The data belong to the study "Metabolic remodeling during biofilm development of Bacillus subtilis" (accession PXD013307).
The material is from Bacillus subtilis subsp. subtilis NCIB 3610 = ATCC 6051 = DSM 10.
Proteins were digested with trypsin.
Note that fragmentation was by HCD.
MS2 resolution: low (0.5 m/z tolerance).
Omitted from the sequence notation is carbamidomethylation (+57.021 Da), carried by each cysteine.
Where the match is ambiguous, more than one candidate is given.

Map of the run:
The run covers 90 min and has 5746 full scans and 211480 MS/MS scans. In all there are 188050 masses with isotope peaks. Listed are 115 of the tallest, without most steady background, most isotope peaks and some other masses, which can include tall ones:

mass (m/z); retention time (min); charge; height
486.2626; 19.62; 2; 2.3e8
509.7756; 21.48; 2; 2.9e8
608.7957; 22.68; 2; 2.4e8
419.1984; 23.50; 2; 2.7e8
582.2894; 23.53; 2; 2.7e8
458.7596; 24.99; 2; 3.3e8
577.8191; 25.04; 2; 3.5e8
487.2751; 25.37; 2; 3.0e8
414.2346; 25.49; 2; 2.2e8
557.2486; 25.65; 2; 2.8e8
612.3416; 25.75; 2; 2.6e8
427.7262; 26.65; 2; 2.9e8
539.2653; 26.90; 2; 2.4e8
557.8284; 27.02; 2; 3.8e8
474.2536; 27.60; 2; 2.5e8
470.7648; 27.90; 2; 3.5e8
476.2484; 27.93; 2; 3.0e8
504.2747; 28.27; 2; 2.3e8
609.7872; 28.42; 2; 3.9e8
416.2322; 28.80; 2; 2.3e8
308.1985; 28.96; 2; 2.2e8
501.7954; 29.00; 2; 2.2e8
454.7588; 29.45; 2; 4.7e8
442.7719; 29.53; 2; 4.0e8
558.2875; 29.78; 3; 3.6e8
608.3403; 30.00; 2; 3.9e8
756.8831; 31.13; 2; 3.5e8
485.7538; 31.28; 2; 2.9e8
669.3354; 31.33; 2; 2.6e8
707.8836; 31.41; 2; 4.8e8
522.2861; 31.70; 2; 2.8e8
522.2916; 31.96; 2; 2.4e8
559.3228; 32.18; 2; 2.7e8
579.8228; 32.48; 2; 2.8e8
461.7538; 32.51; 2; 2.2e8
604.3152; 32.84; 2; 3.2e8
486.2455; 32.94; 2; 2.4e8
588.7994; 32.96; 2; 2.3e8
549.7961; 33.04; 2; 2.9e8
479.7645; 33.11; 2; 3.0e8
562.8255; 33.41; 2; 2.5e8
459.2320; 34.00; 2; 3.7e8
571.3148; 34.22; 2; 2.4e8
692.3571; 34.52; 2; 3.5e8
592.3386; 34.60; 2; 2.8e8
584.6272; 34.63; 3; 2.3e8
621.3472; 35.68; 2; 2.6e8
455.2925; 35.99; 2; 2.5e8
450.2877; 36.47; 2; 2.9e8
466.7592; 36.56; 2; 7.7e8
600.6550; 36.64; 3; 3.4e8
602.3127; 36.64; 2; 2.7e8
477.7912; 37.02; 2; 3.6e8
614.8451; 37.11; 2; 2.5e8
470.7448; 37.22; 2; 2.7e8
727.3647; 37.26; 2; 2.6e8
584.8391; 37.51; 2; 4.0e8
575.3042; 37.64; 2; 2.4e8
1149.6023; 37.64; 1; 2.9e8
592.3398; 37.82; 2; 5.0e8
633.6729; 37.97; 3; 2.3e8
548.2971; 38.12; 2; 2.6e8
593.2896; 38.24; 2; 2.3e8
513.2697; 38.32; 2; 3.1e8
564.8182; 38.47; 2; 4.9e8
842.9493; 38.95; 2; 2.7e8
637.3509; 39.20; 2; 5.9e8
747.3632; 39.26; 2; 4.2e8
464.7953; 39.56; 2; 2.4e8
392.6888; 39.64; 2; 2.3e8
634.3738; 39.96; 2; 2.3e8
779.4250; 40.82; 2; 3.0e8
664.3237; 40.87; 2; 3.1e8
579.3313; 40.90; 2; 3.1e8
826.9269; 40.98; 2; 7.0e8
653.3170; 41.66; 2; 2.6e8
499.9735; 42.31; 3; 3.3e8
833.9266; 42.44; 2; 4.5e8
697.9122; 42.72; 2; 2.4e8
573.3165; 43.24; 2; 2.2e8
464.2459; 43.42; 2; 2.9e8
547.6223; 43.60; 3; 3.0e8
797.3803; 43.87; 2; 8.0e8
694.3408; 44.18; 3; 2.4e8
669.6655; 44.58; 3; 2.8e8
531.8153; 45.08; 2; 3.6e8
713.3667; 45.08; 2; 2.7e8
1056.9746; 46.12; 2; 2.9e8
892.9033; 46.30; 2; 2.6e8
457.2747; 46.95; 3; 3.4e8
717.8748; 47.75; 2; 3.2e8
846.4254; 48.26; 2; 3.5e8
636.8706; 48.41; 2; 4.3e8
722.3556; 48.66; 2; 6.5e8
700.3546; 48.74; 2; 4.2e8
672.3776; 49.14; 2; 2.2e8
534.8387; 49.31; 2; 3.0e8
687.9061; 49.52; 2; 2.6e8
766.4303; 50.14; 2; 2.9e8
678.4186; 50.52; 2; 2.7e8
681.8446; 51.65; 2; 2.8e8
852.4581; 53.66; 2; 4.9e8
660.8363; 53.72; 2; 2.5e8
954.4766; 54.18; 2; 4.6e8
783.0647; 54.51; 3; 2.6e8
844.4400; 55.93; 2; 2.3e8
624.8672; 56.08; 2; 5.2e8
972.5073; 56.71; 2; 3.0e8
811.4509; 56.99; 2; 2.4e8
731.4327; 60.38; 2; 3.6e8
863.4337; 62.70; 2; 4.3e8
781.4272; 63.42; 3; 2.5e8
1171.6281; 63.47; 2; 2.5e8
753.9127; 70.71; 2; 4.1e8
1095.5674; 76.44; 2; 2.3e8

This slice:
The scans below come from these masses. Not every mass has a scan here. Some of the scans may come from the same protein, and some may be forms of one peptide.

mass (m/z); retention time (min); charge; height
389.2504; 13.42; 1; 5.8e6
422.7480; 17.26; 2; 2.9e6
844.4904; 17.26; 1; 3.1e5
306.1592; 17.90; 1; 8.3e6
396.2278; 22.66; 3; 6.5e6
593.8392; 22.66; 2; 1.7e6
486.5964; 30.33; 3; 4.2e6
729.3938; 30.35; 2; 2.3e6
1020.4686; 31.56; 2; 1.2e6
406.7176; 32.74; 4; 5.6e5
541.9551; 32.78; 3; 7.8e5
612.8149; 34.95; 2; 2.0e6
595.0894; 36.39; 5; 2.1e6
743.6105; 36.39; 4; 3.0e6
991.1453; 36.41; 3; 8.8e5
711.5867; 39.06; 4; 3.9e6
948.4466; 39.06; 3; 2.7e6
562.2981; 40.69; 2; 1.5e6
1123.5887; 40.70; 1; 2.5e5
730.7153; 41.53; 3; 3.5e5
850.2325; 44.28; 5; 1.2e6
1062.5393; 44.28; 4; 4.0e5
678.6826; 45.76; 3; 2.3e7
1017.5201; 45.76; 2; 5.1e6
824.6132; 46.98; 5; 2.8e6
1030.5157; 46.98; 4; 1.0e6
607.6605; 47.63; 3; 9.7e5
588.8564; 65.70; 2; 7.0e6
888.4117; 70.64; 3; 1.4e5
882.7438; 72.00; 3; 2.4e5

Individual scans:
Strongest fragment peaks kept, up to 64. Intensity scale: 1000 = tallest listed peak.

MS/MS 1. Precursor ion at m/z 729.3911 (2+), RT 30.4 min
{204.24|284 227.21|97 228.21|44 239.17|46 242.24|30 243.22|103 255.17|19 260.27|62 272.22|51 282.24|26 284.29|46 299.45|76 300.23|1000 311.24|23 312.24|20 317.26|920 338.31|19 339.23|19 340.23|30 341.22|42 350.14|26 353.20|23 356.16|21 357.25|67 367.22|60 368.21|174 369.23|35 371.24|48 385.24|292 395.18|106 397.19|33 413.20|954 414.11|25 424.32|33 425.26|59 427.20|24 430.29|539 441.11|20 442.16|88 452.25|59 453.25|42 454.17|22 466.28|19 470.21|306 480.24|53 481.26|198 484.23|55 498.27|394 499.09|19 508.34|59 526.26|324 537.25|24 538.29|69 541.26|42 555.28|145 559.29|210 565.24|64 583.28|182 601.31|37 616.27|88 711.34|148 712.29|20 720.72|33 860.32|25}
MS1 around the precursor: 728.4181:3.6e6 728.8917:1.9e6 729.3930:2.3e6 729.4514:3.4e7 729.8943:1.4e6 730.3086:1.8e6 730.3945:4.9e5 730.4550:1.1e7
Candidates:
- NIIQHEVDSFKK - toss-up, 50%
From: Uncharacterized protein (zpcQ, S5DTN8), if the peptide is right
Peaks accounted for: 341.22 is b3, 368.21 is b6²⁺, 452.25 is b4-NH3, 559.29 is y9²⁺, 616.27 is y10²⁺

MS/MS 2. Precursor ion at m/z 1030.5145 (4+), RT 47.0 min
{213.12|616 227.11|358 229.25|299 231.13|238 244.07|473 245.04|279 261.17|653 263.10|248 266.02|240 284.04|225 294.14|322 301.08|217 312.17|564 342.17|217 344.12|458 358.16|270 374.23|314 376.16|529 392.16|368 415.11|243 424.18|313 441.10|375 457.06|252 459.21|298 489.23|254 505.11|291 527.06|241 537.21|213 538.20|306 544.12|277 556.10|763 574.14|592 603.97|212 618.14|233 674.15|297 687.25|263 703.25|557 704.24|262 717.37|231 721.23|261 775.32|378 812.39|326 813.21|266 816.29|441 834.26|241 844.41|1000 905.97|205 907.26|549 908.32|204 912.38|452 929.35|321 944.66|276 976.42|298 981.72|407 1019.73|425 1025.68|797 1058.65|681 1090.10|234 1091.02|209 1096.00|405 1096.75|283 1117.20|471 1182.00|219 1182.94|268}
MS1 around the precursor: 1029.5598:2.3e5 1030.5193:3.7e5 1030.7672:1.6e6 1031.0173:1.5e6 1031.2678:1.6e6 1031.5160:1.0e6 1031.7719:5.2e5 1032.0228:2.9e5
Candidates:
- ETVEDFLLVDQNGEPAESGHSLKPSAETLLHTHLYNK - near certain, 99%
From: Methylthioribulose-1-phosphate dehydratase (mtnB, O31668)
Peaks accounted for: 231.13 is b2, 261.17 is y2, 424.18 is y3, 441.10 is b4-H2O, 459.21 is b4, 537.21 is y4, 574.14 is b5, 674.15 is y5, 703.25 is b6-H2O, 704.24 is b6-H2O 13C, 721.23 is b6, 775.32 is y6, 816.29 is b7-H2O, 834.26 is b7, 912.38 is y7, 929.35 is b8-H2O, 976.42 is y17²⁺, 1096.00 is y30³⁺, 1117.20 is y20²⁺, 1182.00 is y21²⁺

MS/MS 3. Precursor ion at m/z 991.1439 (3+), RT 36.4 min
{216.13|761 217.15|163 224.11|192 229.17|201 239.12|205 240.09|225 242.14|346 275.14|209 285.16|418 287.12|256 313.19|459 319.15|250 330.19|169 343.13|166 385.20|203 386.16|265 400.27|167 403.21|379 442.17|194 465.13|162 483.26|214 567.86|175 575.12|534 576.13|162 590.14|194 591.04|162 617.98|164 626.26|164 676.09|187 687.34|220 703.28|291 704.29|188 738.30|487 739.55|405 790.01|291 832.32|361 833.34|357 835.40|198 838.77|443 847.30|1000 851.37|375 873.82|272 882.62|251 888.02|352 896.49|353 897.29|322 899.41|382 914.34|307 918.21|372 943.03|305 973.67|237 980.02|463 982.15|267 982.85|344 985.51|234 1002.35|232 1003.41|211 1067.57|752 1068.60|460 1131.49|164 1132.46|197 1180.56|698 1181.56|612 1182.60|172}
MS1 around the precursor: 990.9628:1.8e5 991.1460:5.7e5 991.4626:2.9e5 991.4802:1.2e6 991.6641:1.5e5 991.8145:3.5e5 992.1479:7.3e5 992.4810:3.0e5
Candidates:
- TNAGCCLHVHTVNNNVISELYGDQKK - near certain, 99%
From: Methylthioribulose-1-phosphate dehydratase (mtnB, O31668)
Peaks accounted for: 216.13 is b2, 275.14 is y2, 287.12 is b3, 385.20 is y3-H2O, 386.16 is y3-NH3, 403.21 is y3, 575.12 is y5, 576.13 is y5 13C, 626.26 is b11²⁺, 738.30 is y6, 790.01 is b14²⁺, 847.30 is b15²⁺, 851.37 is y7, 896.49 is b16²⁺, 914.34 is b8, 980.02 is y17²⁺, 1067.57 is y9, 1068.60 is y9 13C, 1132.46 is b10-H2O, 1180.56 is y10, 1181.56 is y10 13C

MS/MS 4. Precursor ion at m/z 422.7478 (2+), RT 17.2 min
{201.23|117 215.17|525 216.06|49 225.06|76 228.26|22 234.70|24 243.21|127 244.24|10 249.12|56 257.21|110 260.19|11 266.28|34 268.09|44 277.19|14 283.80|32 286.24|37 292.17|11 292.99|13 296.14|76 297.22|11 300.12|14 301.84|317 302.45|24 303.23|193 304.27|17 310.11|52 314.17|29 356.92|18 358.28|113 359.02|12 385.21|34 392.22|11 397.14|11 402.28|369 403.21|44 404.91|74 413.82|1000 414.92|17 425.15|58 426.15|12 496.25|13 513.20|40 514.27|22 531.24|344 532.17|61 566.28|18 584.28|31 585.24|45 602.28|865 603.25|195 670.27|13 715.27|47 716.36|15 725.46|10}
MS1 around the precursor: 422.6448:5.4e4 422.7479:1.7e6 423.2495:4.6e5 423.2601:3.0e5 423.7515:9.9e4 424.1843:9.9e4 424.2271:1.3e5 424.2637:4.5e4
Candidates:
- ELAEVKR - near certain, 99%
From: Methylthioribulose-1-phosphate dehydratase (mtnB, O31668)
Peaks accounted for: 215.17 is a2, 225.06 is b2-H2O, 243.21 is b2, 257.21 is y4-H2O²⁺, 266.28 is y4²⁺, 296.14 is b3-H2O, 301.84 is y5²⁺, 303.23 is y2, 314.17 is b3, 358.28 is y6²⁺, 385.21 is y3-NH3, 402.28 is y3, 403.21 is y3 13C, 413.82 is prec-H2O²⁺, 425.15 is b4-H2O, 426.15 is b4-H2O 13C, 513.20 is y4-H2O, 531.24 is y4, 532.17 is y4 13C, 584.28 is y5-H2O, 585.24 is y5-NH3, 602.28 is y5, 603.25 is y5 13C

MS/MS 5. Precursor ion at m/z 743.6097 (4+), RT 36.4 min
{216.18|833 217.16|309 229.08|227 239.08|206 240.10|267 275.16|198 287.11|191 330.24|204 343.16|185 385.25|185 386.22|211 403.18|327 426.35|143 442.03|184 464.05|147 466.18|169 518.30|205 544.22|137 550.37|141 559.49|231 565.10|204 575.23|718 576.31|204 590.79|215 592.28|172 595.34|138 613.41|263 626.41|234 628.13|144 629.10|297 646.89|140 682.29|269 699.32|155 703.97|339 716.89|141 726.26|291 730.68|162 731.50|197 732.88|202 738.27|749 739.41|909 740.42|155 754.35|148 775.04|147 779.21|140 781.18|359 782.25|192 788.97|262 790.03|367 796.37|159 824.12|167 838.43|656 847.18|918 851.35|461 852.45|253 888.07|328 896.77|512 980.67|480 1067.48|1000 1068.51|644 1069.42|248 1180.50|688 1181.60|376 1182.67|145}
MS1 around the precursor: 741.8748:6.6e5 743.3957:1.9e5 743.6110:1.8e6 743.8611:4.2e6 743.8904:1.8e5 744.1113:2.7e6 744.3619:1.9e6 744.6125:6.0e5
The same neutral mass as scan 3, in a different charge state and at about the same time. The peaks in common include that scan's b16²⁺, y2, y3, y5, y6, y7, y9 and y10.
Candidates:
- TNAGCCLHVHTVNNNVISELYGDQKK - near certain, 99%
From: Methylthioribulose-1-phosphate dehydratase (mtnB, O31668)
Peaks accounted for: 275.16 is y2, 287.11 is b3, 403.18 is y3, 426.35 is y7²⁺, 518.30 is y4, 565.10 is b15³⁺, 575.23 is y5, 576.31 is y5 13C, 590.79 is y10²⁺, 626.41 is b11²⁺, 732.88 is b13²⁺, 738.27 is y6, 739.41 is prec-H2O⁴⁺, 754.35 is y13²⁺, 790.03 is b14²⁺, 847.18 is b15²⁺, 851.35 is y7, 852.45 is y7 13C, 896.77 is b16²⁺, 1067.48 is y9, 1068.51 is y9 13C, 1180.50 is y10, 1181.60 is y10 13C

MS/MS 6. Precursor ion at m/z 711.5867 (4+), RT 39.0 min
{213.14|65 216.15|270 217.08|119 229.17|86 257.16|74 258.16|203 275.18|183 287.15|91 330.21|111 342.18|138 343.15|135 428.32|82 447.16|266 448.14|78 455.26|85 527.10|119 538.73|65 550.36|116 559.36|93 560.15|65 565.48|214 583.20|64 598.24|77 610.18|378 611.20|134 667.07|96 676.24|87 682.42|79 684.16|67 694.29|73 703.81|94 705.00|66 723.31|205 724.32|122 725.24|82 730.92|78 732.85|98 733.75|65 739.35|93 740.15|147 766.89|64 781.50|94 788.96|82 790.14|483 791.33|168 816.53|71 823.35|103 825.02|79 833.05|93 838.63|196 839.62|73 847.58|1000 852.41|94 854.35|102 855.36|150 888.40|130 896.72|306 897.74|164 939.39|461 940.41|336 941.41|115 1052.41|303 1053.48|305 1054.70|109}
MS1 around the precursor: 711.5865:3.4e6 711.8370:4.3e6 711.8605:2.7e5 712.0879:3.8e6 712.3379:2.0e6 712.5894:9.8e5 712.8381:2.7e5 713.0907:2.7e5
Relative to scan 5, the neutral mass is about 128.09 Da lighter. Recurring here: scan 5's b3, b13²⁺, b14²⁺ and b16²⁺. Shifted by that mass: that scan's y3 to 275.18 (y2 here), y5 to 447.16 (y4 here), y6 to 610.18 (y5 here), y7 to 723.31 (y6 here), y9 to 939.39 (y8 here).
Candidates:
- TNAGCCLHVHTVNNNVISELYGDQK - near certain, 99%
From: Methylthioribulose-1-phosphate dehydratase (mtnB, O31668)
Peaks accounted for: 216.15 is b2, 257.16 is y2-H2O, 258.16 is y2-NH3, 275.18 is y2, 287.15 is b3, 447.16 is y4, 448.14 is y4 13C, 527.10 is b14³⁺ or y9²⁺, 610.18 is y5, 611.20 is y5 13C, 676.24 is b12²⁺, 723.31 is y6, 724.32 is y6 13C, 732.85 is b13²⁺, 790.14 is b14²⁺, 847.58 is y15²⁺, 852.41 is y7, 896.72 is b16²⁺, 939.39 is y8, 940.41 is y8 13C, 1052.41 is y9

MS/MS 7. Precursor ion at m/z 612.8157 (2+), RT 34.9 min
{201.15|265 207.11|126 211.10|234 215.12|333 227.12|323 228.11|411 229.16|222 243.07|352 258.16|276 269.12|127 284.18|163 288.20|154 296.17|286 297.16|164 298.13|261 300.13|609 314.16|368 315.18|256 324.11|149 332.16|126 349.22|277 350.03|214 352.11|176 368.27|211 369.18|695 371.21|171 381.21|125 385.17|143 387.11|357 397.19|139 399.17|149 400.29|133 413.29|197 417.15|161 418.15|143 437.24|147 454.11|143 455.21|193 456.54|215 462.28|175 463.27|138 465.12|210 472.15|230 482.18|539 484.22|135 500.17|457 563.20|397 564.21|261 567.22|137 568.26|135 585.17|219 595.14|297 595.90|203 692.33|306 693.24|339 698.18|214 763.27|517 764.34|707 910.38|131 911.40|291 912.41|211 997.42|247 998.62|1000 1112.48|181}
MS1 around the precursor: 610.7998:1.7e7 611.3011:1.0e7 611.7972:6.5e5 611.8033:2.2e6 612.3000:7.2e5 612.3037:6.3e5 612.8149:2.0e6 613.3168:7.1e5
Candidates:
- LNSFAETLSSR - near certain, 99%
From: Uncharacterized protein (zpcQ, S5DTN8)
Peaks accounted for: 211.10 is b2-NH3, 228.11 is b2, 298.13 is b3-NH3, 332.16 is y3-NH3, 349.22 is y3, 462.28 is y4 or b4, 563.20 is y5, 692.33 is y6, 763.27 is y7, 910.38 is y8, 997.42 is y9

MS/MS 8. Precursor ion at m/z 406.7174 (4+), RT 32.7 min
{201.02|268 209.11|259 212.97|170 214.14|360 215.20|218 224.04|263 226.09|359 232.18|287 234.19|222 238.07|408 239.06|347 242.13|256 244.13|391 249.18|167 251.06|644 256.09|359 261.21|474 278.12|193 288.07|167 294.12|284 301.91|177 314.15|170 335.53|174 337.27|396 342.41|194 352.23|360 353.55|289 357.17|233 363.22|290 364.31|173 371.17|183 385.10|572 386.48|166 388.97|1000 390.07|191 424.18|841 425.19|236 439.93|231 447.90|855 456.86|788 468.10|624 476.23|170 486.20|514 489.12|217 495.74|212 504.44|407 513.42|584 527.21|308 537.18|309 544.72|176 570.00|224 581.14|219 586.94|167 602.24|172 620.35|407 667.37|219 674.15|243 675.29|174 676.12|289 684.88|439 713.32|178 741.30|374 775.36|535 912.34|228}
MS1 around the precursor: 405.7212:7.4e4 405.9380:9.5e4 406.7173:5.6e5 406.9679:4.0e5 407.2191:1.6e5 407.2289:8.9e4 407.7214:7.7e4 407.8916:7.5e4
Compared with scan 2, the neutral mass is about 2495.19 Da lighter. Shared peaks include scan 2's y2, y3, y4, y6 and y7.
Candidates:
- PSAETLLHTHLYNK - near certain, 99%
From: Methylthioribulose-1-phosphate dehydratase (mtnB, O31668)
Peaks accounted for: 238.07 is b3-H2O, 256.09 is b3, 261.21 is y2, 357.17 is a4 or b7²⁺, 385.10 is b4, 424.18 is y3, 456.86 is y7²⁺, 476.23 is b9²⁺, 486.20 is b5, 513.42 is y8²⁺, 537.18 is y4, 544.72 is b10²⁺, 570.00 is y9²⁺, 620.35 is y10²⁺, 684.88 is y11²⁺, 775.36 is y6, 912.34 is y7

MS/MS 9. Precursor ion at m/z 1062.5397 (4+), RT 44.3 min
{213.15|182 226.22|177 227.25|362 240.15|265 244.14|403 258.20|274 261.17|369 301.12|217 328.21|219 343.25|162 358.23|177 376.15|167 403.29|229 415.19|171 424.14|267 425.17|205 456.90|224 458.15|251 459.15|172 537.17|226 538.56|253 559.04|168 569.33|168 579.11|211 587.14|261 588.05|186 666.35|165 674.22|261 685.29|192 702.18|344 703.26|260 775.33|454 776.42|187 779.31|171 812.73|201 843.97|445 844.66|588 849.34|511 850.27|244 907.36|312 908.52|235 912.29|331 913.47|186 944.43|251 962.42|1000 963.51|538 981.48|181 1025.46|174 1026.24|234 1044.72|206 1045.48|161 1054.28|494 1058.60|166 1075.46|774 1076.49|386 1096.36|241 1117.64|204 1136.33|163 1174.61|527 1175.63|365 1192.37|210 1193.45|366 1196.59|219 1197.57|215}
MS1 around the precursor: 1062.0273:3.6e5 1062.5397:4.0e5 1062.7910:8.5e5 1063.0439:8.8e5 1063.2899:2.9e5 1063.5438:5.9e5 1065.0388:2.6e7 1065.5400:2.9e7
Against scan 2, the neutral mass is about 128.10 Da heavier. The peaks in common include that scan's y2, y3, y4, y5, y6 and y7. Shifted by that mass: that scan's b4 to 587.14 (b5 here), b5 to 702.18 (b6 here), b6 to 849.34 (b7 here), b7 to 962.42 (b8 here).
Candidates:
- KETVEDFLLVDQNGEPAESGHSLKPSAETLLHTHLYNK - near certain, 99%
From: Methylthioribulose-1-phosphate dehydratase (mtnB, O31668)
Peaks accounted for: 240.15 is b2-H2O, 258.20 is b2, 261.17 is y2, 424.14 is y3, 456.90 is y7²⁺, 458.15 is b4, 537.17 is y4, 587.14 is b5, 674.22 is y5, 685.29 is b6-NH3 or y11²⁺, 702.18 is b6, 775.33 is y6, 776.42 is y6 13C, 849.34 is b7, 850.27 is b7 13C, 912.29 is y7, 913.47 is y7 13C, 944.43 is b8-H2O or y26³⁺, 962.42 is b8, 963.51 is b8 13C, 1025.46 is y8, 1075.46 is b9, 1076.49 is b9 13C, 1174.61 is b10, 1175.63 is b10 13C

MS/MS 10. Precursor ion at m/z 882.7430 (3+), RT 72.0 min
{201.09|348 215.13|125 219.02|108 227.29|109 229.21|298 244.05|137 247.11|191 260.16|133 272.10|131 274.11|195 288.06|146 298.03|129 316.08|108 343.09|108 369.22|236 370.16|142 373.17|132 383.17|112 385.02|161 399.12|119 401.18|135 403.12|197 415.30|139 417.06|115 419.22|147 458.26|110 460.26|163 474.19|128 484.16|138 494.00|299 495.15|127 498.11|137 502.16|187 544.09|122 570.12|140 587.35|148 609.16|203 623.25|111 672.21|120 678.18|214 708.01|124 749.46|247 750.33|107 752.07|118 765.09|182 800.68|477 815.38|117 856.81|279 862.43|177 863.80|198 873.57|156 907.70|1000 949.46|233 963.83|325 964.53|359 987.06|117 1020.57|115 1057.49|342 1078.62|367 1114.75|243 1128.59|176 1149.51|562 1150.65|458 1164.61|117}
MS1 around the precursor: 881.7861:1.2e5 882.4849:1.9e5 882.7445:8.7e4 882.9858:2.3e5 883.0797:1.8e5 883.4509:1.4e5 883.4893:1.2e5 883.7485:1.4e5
Candidates:
- MDGDDWLTIANIISDVYDDYRR - near certain, 99%
From: Uncharacterized protein (zpcQ, S5DTN8)
Peaks accounted for: 219.02 is a2, 247.11 is b2, 494.00 is y3 or y7²⁺, 609.16 is y4, 708.01 is y11²⁺, 765.09 is y12²⁺, 800.68 is y13²⁺ or y20³⁺, 856.81 is y14²⁺, 907.70 is y15²⁺, 963.83 is y16²⁺, 1057.49 is y17²⁺, 1114.75 is y18²⁺, 1149.51 is b20-H2O²⁺

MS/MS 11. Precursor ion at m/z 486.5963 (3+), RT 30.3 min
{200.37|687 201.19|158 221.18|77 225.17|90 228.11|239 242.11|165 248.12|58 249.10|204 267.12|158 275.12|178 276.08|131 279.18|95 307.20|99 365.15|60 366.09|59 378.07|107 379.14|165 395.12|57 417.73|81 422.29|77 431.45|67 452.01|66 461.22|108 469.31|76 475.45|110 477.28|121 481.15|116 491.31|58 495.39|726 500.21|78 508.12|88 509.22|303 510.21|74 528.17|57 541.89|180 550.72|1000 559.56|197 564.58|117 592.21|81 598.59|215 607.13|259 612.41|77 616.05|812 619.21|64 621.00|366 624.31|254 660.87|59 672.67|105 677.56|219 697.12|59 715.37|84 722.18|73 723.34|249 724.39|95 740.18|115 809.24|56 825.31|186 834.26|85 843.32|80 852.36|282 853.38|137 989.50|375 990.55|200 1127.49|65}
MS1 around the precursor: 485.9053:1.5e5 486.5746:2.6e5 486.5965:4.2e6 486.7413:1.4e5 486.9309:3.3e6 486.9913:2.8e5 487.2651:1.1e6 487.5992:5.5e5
Candidates:
- NIIQHEVDSFKK - near certain, 99%
From: Uncharacterized protein (zpcQ, S5DTN8)
Peaks accounted for: 228.11 is b2, 275.12 is y2, 417.73 is b7²⁺ or y7-H2O²⁺, 422.29 is y3, 469.31 is b4, 475.45 is b8²⁺, 491.31 is y4-H2O, 495.39 is y8²⁺, 509.22 is y4, 510.21 is y4 13C, 550.72 is y9-H2O²⁺ or y9-NH3²⁺, 559.56 is y9²⁺, 592.21 is b10²⁺, 616.05 is y10²⁺, 624.31 is y5, 672.67 is y11²⁺, 723.34 is y6, 724.39 is y6 13C, 852.36 is y7, 853.38 is y7 13C, 989.50 is y8, 990.55 is y8 13C

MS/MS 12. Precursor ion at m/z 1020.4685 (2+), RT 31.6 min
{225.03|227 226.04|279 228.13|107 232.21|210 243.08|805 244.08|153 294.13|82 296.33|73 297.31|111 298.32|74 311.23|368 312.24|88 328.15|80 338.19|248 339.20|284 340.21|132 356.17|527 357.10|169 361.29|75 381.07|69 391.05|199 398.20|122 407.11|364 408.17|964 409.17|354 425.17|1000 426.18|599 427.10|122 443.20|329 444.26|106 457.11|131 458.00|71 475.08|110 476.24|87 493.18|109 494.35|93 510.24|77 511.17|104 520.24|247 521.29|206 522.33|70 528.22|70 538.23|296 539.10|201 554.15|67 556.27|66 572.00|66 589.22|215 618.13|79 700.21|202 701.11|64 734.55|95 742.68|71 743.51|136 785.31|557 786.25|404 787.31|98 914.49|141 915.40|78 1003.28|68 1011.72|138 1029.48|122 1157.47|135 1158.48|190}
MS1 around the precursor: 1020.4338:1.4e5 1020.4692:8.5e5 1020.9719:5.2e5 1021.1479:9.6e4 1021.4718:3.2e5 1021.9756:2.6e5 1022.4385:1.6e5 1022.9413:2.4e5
Candidates:
- QNLSIPDDENEPVNNEGR - near certain, 99%
From: Uncharacterized protein (zpcQ, S5DTN8)
Peaks accounted for: 225.03 is b2-H2O, 226.04 is b2-NH3, 232.21 is y2, 243.08 is b2, 328.15 is a3, 338.19 is b3-H2O, 339.20 is b3-NH3, 356.17 is b3, 357.10 is b3 13C, 361.29 is y3, 425.17 is b4-H2O, 443.20 is b4, 444.26 is b4 13C, 457.11 is y4-H2O, 475.08 is y4, 528.22 is a5, 538.23 is b5-H2O, 556.27 is b5, 589.22 is y5, 742.68 is y13²⁺, 785.31 is y7, 914.49 is y8, 915.40 is y8 13C, 1011.72 is prec-H2O²⁺, 1157.47 is y10

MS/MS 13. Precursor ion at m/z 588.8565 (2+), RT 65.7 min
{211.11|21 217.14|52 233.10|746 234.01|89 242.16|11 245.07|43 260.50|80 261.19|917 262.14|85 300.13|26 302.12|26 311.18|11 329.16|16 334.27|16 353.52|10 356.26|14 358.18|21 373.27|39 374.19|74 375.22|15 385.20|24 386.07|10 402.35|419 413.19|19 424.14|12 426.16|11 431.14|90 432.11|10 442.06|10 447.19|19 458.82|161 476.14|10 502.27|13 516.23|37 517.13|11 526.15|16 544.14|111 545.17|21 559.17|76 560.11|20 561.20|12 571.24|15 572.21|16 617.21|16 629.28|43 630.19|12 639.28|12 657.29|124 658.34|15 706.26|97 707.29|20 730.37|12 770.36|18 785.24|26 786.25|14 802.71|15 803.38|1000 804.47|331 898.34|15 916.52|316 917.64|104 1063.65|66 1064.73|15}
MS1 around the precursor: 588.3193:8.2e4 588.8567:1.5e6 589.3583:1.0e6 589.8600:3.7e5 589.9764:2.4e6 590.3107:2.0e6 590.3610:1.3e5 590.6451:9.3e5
Candidates:
- LFLPFGELLK - near certain, 99%
From: Uncharacterized protein (zpcQ, S5DTN8)
Peaks accounted for: 233.10 is a2, 261.19 is b2, 373.27 is y3, 374.19 is b3, 375.22 is b3 13C, 402.35 is y7²⁺, 458.82 is y8²⁺, 657.29 is b6-H2O, 658.34 is b6-H2O 13C, 706.26 is y6, 707.29 is y6 13C, 803.38 is y7, 916.52 is y8, 917.64 is y8 13C, 1063.65 is y9, 1064.73 is y9 13C

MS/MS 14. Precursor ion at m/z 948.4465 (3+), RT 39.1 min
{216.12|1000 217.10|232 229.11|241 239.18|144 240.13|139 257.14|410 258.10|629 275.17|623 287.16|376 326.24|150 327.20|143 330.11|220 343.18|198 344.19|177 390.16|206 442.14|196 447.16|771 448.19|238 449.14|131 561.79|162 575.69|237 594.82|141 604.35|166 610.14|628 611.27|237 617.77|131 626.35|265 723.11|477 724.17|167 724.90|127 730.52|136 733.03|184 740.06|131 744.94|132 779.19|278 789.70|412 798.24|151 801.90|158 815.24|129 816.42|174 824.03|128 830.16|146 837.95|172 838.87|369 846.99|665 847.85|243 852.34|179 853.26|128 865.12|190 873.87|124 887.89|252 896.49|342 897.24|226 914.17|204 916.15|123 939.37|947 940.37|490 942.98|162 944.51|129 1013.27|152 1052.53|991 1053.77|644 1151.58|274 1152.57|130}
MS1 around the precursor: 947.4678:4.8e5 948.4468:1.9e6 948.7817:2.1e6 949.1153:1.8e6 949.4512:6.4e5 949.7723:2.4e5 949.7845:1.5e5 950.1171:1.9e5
The same neutral mass as scan 6, in a different charge state and at about the same time. Recurring here: scan 6's b14²⁺, b16²⁺, y2, y4, y5, y7, y8 and y9.
Candidates:
- TNAGCCLHVHTVNNNVISELYGDQK - near certain, 99%
From: Methylthioribulose-1-phosphate dehydratase (mtnB, O31668)
Peaks accounted for: 216.12 is b2, 257.14 is y2-H2O, 258.10 is y2-NH3, 275.17 is y2, 287.16 is b3, 390.16 is y3, 447.16 is y4, 448.19 is y4 13C, 575.69 is b10²⁺, 610.14 is y5, 611.27 is y5 13C, 626.35 is b11²⁺, 733.03 is b13²⁺, 789.70 is b14²⁺, 837.95 is b15-H2O²⁺, 846.99 is b15²⁺, 852.34 is y7, 896.49 is b16²⁺, 916.15 is y16²⁺, 939.37 is y8, 940.37 is y8 13C, 1013.27 is b9, 1052.53 is y9, 1151.58 is y10, 1152.57 is y10 13C

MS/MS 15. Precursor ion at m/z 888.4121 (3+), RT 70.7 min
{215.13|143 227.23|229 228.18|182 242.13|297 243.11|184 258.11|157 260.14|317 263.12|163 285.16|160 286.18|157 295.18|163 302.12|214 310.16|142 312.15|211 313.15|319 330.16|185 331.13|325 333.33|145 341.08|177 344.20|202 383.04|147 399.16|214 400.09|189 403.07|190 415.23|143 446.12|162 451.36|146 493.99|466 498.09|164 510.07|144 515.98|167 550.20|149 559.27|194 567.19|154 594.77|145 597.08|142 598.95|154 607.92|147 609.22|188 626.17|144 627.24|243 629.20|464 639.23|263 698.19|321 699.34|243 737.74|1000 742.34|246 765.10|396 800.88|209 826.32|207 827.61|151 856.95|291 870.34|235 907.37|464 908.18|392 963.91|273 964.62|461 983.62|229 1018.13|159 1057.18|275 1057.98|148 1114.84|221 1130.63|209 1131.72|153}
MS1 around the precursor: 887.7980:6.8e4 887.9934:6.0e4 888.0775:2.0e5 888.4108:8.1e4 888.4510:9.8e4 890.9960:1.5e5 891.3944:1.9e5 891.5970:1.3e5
Candidates:
- M(ox)DGDDWLTIANIISDVYDDYRR picked at isotope +1 - near certain, 99%
From: Uncharacterized protein (zpcQ, S5DTN8)
Peaks accounted for: 263.12 is b2, 302.12 is b3-H2O, 313.15 is y2-H2O, 331.13 is y2, 493.99 is y7²⁺ or y3, 550.20 is b5, 594.77 is y9²⁺, 609.22 is y4, 737.74 is b13²⁺, 765.10 is y12²⁺, 800.88 is y13²⁺ or y20³⁺, 856.95 is y14²⁺, 870.34 is y6-NH3, 907.37 is y15²⁺, 963.91 is y16²⁺, 1057.18 is y17²⁺, 1114.84 is y18²⁺

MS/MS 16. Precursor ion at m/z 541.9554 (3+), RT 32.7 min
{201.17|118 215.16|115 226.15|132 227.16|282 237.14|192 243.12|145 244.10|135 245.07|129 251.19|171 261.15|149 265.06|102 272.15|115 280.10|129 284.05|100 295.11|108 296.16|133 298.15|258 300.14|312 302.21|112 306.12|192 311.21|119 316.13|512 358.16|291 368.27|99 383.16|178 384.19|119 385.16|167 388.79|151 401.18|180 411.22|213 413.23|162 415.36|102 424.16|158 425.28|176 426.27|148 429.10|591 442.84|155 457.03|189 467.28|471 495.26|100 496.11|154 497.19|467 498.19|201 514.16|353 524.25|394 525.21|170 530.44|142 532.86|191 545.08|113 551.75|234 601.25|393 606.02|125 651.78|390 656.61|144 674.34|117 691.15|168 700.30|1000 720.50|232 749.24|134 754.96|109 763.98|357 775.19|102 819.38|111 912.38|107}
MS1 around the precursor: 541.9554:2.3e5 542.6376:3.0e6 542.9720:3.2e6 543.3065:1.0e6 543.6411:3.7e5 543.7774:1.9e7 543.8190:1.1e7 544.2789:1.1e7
The same neutral mass as scan 8, at another charge and at about the same time. Recurring here: scan 8's b4, y2, y3 and y7.
Candidates:
- PSAETLLHTHLYNK - very likely, 85%
From: Methylthioribulose-1-phosphate dehydratase (mtnB, O31668)
Peaks accounted for: 243.12 is y2-H2O, 261.15 is y2, 385.16 is b4, 424.16 is y3, 425.28 is b8²⁺, 457.03 is y7²⁺ or y11³⁺, 601.25 is b11²⁺, 674.34 is y5, 720.50 is y12²⁺, 763.98 is y13²⁺, 912.38 is y7

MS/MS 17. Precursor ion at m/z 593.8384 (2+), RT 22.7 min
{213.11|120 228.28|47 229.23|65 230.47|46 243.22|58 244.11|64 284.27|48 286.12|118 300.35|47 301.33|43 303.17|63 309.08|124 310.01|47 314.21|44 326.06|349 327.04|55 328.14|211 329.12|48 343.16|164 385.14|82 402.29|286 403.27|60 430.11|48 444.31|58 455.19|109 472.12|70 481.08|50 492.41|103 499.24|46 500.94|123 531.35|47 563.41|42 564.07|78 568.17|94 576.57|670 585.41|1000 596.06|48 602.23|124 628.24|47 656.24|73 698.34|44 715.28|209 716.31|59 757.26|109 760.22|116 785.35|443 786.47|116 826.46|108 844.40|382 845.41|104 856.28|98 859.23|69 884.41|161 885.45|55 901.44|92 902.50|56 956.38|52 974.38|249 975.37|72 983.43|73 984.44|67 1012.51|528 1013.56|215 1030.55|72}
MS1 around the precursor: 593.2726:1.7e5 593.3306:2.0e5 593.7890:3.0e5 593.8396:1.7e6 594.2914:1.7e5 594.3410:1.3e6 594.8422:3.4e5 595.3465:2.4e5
Against scan 4, the neutral mass is about 342.18 Da heavier. Shared peaks include scan 4's y2, y3, y4 and y5. Shifted by that mass: that scan's b3 to 656.24 (b5 here).
Candidates:
- WRELAEVKR - near certain, 99%
From: Methylthioribulose-1-phosphate dehydratase (mtnB, O31668)
Peaks accounted for: 286.12 is y2-NH3, 303.17 is y2, 326.06 is b2-NH3, 343.16 is b2, 402.29 is y3, 403.27 is y3 13C, 444.31 is a3, 455.19 is b3-NH3, 472.12 is b3, 500.94 is y8²⁺, 531.35 is y4, 568.17 is b4-NH3, 602.23 is y5, 656.24 is b5, 698.34 is y6-NH3, 715.28 is y6, 716.31 is y6 13C, 785.35 is b6, 786.47 is b6 13C, 826.46 is y7-H2O, 844.40 is y7, 845.41 is y7 13C, 884.41 is b7, 885.45 is b7 13C, 983.43 is y8-NH3, 1012.51 is b8, 1013.56 is b8 13C

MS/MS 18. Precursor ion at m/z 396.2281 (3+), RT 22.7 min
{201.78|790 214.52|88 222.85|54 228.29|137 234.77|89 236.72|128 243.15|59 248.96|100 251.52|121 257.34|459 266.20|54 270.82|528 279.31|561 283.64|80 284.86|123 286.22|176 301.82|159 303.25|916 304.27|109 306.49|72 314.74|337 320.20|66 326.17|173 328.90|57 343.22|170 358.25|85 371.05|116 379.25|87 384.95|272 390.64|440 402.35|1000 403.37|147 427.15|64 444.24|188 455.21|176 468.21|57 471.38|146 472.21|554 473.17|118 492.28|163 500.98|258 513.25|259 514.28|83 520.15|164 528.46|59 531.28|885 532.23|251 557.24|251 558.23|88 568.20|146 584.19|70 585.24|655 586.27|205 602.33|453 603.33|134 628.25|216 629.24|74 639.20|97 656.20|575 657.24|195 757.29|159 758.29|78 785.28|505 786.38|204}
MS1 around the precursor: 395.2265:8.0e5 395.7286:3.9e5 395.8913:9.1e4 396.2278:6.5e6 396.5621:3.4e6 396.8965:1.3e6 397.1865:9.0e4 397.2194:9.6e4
The same neutral mass as scan 17, at another charge and at about the same time. Recurring here: scan 17's b3, b5, b6, y2, y3, y4, y5 and y8²⁺.
Candidates:
- WRELAEVKR - near certain, 99%
From: Methylthioribulose-1-phosphate dehydratase (mtnB, O31668)
Peaks accounted for: 201.78 is y5³⁺ or y3²⁺, 236.72 is b3²⁺, 266.20 is y4²⁺, 301.82 is y5²⁺, 303.25 is y2, 326.17 is b2-NH3, 328.90 is b5²⁺, 343.22 is b2, 358.25 is y6²⁺, 402.35 is y3, 403.37 is y3 13C, 444.24 is a3, 455.21 is b3-NH3, 472.21 is b3, 473.17 is b3 13C, 500.98 is y8²⁺, 531.28 is y4, 532.23 is y4 13C, 585.24 is b4, 586.27 is b4 13C, 602.33 is y5, 603.33 is y5 13C, 656.20 is b5, 657.24 is b5 13C, 785.28 is b6, 786.38 is b6 13C

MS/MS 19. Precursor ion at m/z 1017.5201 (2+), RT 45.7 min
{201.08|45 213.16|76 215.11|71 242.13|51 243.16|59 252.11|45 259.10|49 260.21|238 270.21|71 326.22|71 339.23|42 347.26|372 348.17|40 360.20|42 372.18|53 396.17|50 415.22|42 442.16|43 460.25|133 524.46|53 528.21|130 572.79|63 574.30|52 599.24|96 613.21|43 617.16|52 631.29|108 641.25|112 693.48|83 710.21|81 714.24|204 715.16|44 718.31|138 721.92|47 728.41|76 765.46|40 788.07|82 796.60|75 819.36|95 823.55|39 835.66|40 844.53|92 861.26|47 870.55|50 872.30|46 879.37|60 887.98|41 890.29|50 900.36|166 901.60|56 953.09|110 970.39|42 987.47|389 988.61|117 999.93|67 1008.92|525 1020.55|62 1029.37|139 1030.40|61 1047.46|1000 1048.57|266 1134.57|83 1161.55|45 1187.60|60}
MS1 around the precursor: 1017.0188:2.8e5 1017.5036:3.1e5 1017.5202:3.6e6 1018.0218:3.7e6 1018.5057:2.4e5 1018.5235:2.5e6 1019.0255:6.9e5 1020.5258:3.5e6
Candidates:
- ELAERDWFPATSGNLSIK - near certain, 99%
From: Methylthioribulose-1-phosphate dehydratase (mtnB, O31668)
Peaks accounted for: 215.11 is a2, 242.13 is y2-H2O, 260.21 is y2, 347.26 is y3, 415.22 is a4, 442.16 is y4-H2O, 460.25 is y4, 574.30 is y5, 599.24 is b5, 613.21 is y6-H2O, 631.29 is y6, 714.24 is b6, 715.16 is b6 13C, 718.31 is y7, 819.36 is y8, 844.53 is b15²⁺, 900.36 is b7, 953.09 is y17²⁺, 970.39 is y10-NH3, 987.47 is y10, 988.61 is y10 13C, 1008.92 is prec-H2O²⁺, 1029.37 is b8-H2O, 1047.46 is b8, 1048.57 is b8 13C, 1134.57 is y11

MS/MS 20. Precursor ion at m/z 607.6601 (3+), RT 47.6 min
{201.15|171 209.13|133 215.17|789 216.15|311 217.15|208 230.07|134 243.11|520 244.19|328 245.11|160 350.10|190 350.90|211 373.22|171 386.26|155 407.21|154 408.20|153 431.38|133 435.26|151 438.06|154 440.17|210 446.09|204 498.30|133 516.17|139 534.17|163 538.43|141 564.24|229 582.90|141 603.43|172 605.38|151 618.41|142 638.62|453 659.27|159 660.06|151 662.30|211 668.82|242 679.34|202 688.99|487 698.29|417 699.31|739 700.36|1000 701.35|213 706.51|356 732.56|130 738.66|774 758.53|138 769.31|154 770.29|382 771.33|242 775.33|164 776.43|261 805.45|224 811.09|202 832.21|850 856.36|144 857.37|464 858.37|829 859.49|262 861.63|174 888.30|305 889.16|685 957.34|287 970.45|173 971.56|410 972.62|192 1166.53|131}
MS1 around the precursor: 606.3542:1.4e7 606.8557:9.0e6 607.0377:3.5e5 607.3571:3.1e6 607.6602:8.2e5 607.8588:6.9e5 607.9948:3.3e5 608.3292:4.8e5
Candidates:
- VTDEPLTFLVTASGKDK - near certain, 99%
From: Methylthioribulose-1-phosphate dehydratase (mtnB, O31668)
Peaks accounted for: 201.15 is b2, 373.22 is y3-NH3, 534.17 is y5, 605.38 is y6, 688.99 is y13²⁺, 706.51 is y7, 805.45 is y8, 811.09 is y15²⁺, 861.63 is y16²⁺, 1166.53 is y11

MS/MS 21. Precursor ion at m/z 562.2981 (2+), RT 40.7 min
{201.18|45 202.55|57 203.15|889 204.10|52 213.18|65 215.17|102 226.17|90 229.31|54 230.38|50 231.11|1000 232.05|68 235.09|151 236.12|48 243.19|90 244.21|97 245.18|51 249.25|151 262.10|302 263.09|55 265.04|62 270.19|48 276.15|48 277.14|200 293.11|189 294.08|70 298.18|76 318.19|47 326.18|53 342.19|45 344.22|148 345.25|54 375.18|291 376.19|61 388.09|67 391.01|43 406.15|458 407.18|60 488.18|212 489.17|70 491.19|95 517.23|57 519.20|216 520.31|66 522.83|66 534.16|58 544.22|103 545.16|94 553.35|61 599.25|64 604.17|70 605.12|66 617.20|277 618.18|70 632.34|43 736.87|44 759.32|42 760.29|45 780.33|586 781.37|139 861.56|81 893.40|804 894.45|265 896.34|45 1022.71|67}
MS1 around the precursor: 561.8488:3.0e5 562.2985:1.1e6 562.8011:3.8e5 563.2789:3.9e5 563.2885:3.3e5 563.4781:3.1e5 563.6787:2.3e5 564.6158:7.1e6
Candidates:
- TELYEIIDK - near certain, 99%
From: Uncharacterized protein (zpcQ, S5DTN8)
Peaks accounted for: 203.15 is a2, 213.18 is b2-H2O, 231.11 is b2, 262.10 is y2, 326.18 is b3-H2O, 344.22 is b3, 375.18 is y3, 376.19 is y3 13C, 488.18 is y4, 599.25 is y5-H2O, 617.20 is y5, 780.33 is y6, 781.37 is y6 13C, 893.40 is y7, 894.45 is y7 13C

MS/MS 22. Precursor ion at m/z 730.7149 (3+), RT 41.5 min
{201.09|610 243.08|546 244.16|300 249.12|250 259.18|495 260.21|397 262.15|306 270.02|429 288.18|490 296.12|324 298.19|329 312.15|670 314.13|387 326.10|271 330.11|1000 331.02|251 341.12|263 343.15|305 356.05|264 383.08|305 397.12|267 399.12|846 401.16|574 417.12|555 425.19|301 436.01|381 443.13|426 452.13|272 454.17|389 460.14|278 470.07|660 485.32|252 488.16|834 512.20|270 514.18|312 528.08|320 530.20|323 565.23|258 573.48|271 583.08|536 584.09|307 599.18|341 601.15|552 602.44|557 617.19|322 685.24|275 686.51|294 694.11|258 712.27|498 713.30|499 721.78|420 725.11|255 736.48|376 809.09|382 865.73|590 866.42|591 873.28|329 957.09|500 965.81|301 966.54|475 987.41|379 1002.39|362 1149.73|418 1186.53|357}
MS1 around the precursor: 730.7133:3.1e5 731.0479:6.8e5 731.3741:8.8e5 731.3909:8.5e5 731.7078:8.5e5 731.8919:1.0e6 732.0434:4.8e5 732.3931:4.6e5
Candidates:
- RELAERDWFPATSGNLSIK - near certain, 98%
From: Methylthioribulose-1-phosphate dehydratase (mtnB, O31668)
Peaks accounted for: 399.12 is b3, 452.13 is b4-H2O, 460.14 is y4, 470.07 is b4, 485.32 is y10-H2O²⁺, 599.18 is b5, 602.44 is b9²⁺, 686.51 is b11²⁺, 809.09 is b14²⁺, 866.42 is b15²⁺, 965.81 is b17²⁺, 987.41 is y10

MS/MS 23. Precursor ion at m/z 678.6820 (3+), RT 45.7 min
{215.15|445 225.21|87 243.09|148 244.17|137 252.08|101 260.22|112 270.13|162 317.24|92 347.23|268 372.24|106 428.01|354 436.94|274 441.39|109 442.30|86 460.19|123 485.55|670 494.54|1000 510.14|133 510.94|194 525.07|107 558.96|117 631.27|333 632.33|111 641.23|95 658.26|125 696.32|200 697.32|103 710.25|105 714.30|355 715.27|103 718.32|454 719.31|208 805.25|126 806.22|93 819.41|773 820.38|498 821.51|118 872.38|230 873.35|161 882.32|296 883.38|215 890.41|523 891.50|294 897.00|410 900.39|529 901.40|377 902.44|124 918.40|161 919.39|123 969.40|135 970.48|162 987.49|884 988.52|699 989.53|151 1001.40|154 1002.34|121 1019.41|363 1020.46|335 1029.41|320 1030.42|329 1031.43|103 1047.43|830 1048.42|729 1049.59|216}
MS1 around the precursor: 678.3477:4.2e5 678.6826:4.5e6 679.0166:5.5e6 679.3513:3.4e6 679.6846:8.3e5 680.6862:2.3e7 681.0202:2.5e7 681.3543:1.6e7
Same neutral mass as scan 19, in a different charge state and at about the same time. Recurring here: scan 19's b8, y2, y3, y4, y6, y7, y8 and y10.
Candidates:
- ELAERDWFPATSGNLSIK - near certain, 99%
From: Methylthioribulose-1-phosphate dehydratase (mtnB, O31668)
Peaks accounted for: 215.15 is a2, 243.09 is b2, 260.22 is y2, 347.23 is y3, 460.19 is y4, 494.54 is y10²⁺, 631.27 is y6, 632.33 is y6 13C, 696.32 is b6-H2O, 697.32 is b6-H2O 13C, 714.30 is b6, 715.27 is b6 13C, 718.32 is y7, 719.31 is y7 13C, 819.41 is y8, 820.38 is y8 13C, 882.32 is b7-H2O, 890.41 is y9, 891.50 is y9 13C, 900.39 is b7, 901.40 is b7 13C, 970.48 is y10-NH3, 987.49 is y10, 988.52 is y10 13C, 1029.41 is b8-H2O, 1030.42 is b8-NH3, 1031.43 is b8-NH3 13C, 1047.43 is b8

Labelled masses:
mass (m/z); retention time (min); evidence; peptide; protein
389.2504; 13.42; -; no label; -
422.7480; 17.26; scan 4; ELAEVKR; mtnB
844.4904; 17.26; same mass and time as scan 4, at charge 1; ELAEVKR; mtnB
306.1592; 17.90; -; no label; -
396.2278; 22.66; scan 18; WRELAEVKR; mtnB
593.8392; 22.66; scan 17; WRELAEVKR; mtnB
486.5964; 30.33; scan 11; NIIQHEVDSFKK; zpcQ
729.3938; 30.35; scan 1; NIIQHEVDSFKK (only a guess); zpcQ, if the peptide is right
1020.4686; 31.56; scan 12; QNLSIPDDENEPVNNEGR; zpcQ
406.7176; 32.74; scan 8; PSAETLLHTHLYNK; mtnB
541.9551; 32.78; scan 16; PSAETLLHTHLYNK; mtnB
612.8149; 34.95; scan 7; LNSFAETLSSR; zpcQ
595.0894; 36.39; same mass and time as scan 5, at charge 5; TNAGCCLHVHTVNNNVISELYGDQKK; mtnB
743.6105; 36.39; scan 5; TNAGCCLHVHTVNNNVISELYGDQKK; mtnB
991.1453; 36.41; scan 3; TNAGCCLHVHTVNNNVISELYGDQKK; mtnB
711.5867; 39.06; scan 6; TNAGCCLHVHTVNNNVISELYGDQK; mtnB
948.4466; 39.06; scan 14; TNAGCCLHVHTVNNNVISELYGDQK; mtnB
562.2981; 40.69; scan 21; TELYEIIDK; zpcQ
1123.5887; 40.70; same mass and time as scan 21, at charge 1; TELYEIIDK; zpcQ
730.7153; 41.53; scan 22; RELAERDWFPATSGNLSIK; mtnB
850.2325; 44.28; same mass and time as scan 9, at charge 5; KETVEDFLLVDQNGEPAESGHSLKPSAETLLHTHLYNK; mtnB
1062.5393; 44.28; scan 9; KETVEDFLLVDQNGEPAESGHSLKPSAETLLHTHLYNK; mtnB
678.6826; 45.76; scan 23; ELAERDWFPATSGNLSIK; mtnB
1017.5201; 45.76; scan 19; ELAERDWFPATSGNLSIK; mtnB
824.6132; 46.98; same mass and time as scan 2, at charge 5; ETVEDFLLVDQNGEPAESGHSLKPSAETLLHTHLYNK; mtnB
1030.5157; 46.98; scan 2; ETVEDFLLVDQNGEPAESGHSLKPSAETLLHTHLYNK; mtnB
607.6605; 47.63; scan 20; VTDEPLTFLVTASGKDK; mtnB
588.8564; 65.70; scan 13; LFLPFGELLK; zpcQ
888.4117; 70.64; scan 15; M(ox)DGDDWLTIANIISDVYDDYRR picked at isotope +1; zpcQ
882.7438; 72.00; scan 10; MDGDDWLTIANIISDVYDDYRR; zpcQ

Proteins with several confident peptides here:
- Scans 2, 3, 4, 5, 6, 8, 9, 14, 16, 17, 18, 19, 20, 22 and 23: 10 peptides of Methylthioribulose-1-phosphate dehydratase (mtnB, O31668). These scans cover residues 8-51 and 53-116 of its 209 residues.
- Scans 7, 10, 11, 12, 13, 15 and 21: 6 peptides of Uncharacterized protein (zpcQ, S5DTN8). These scans cover residues 88-97, 103-132, 214-235 and 319-338 of its 350 residues. Scan 1 may belong here too.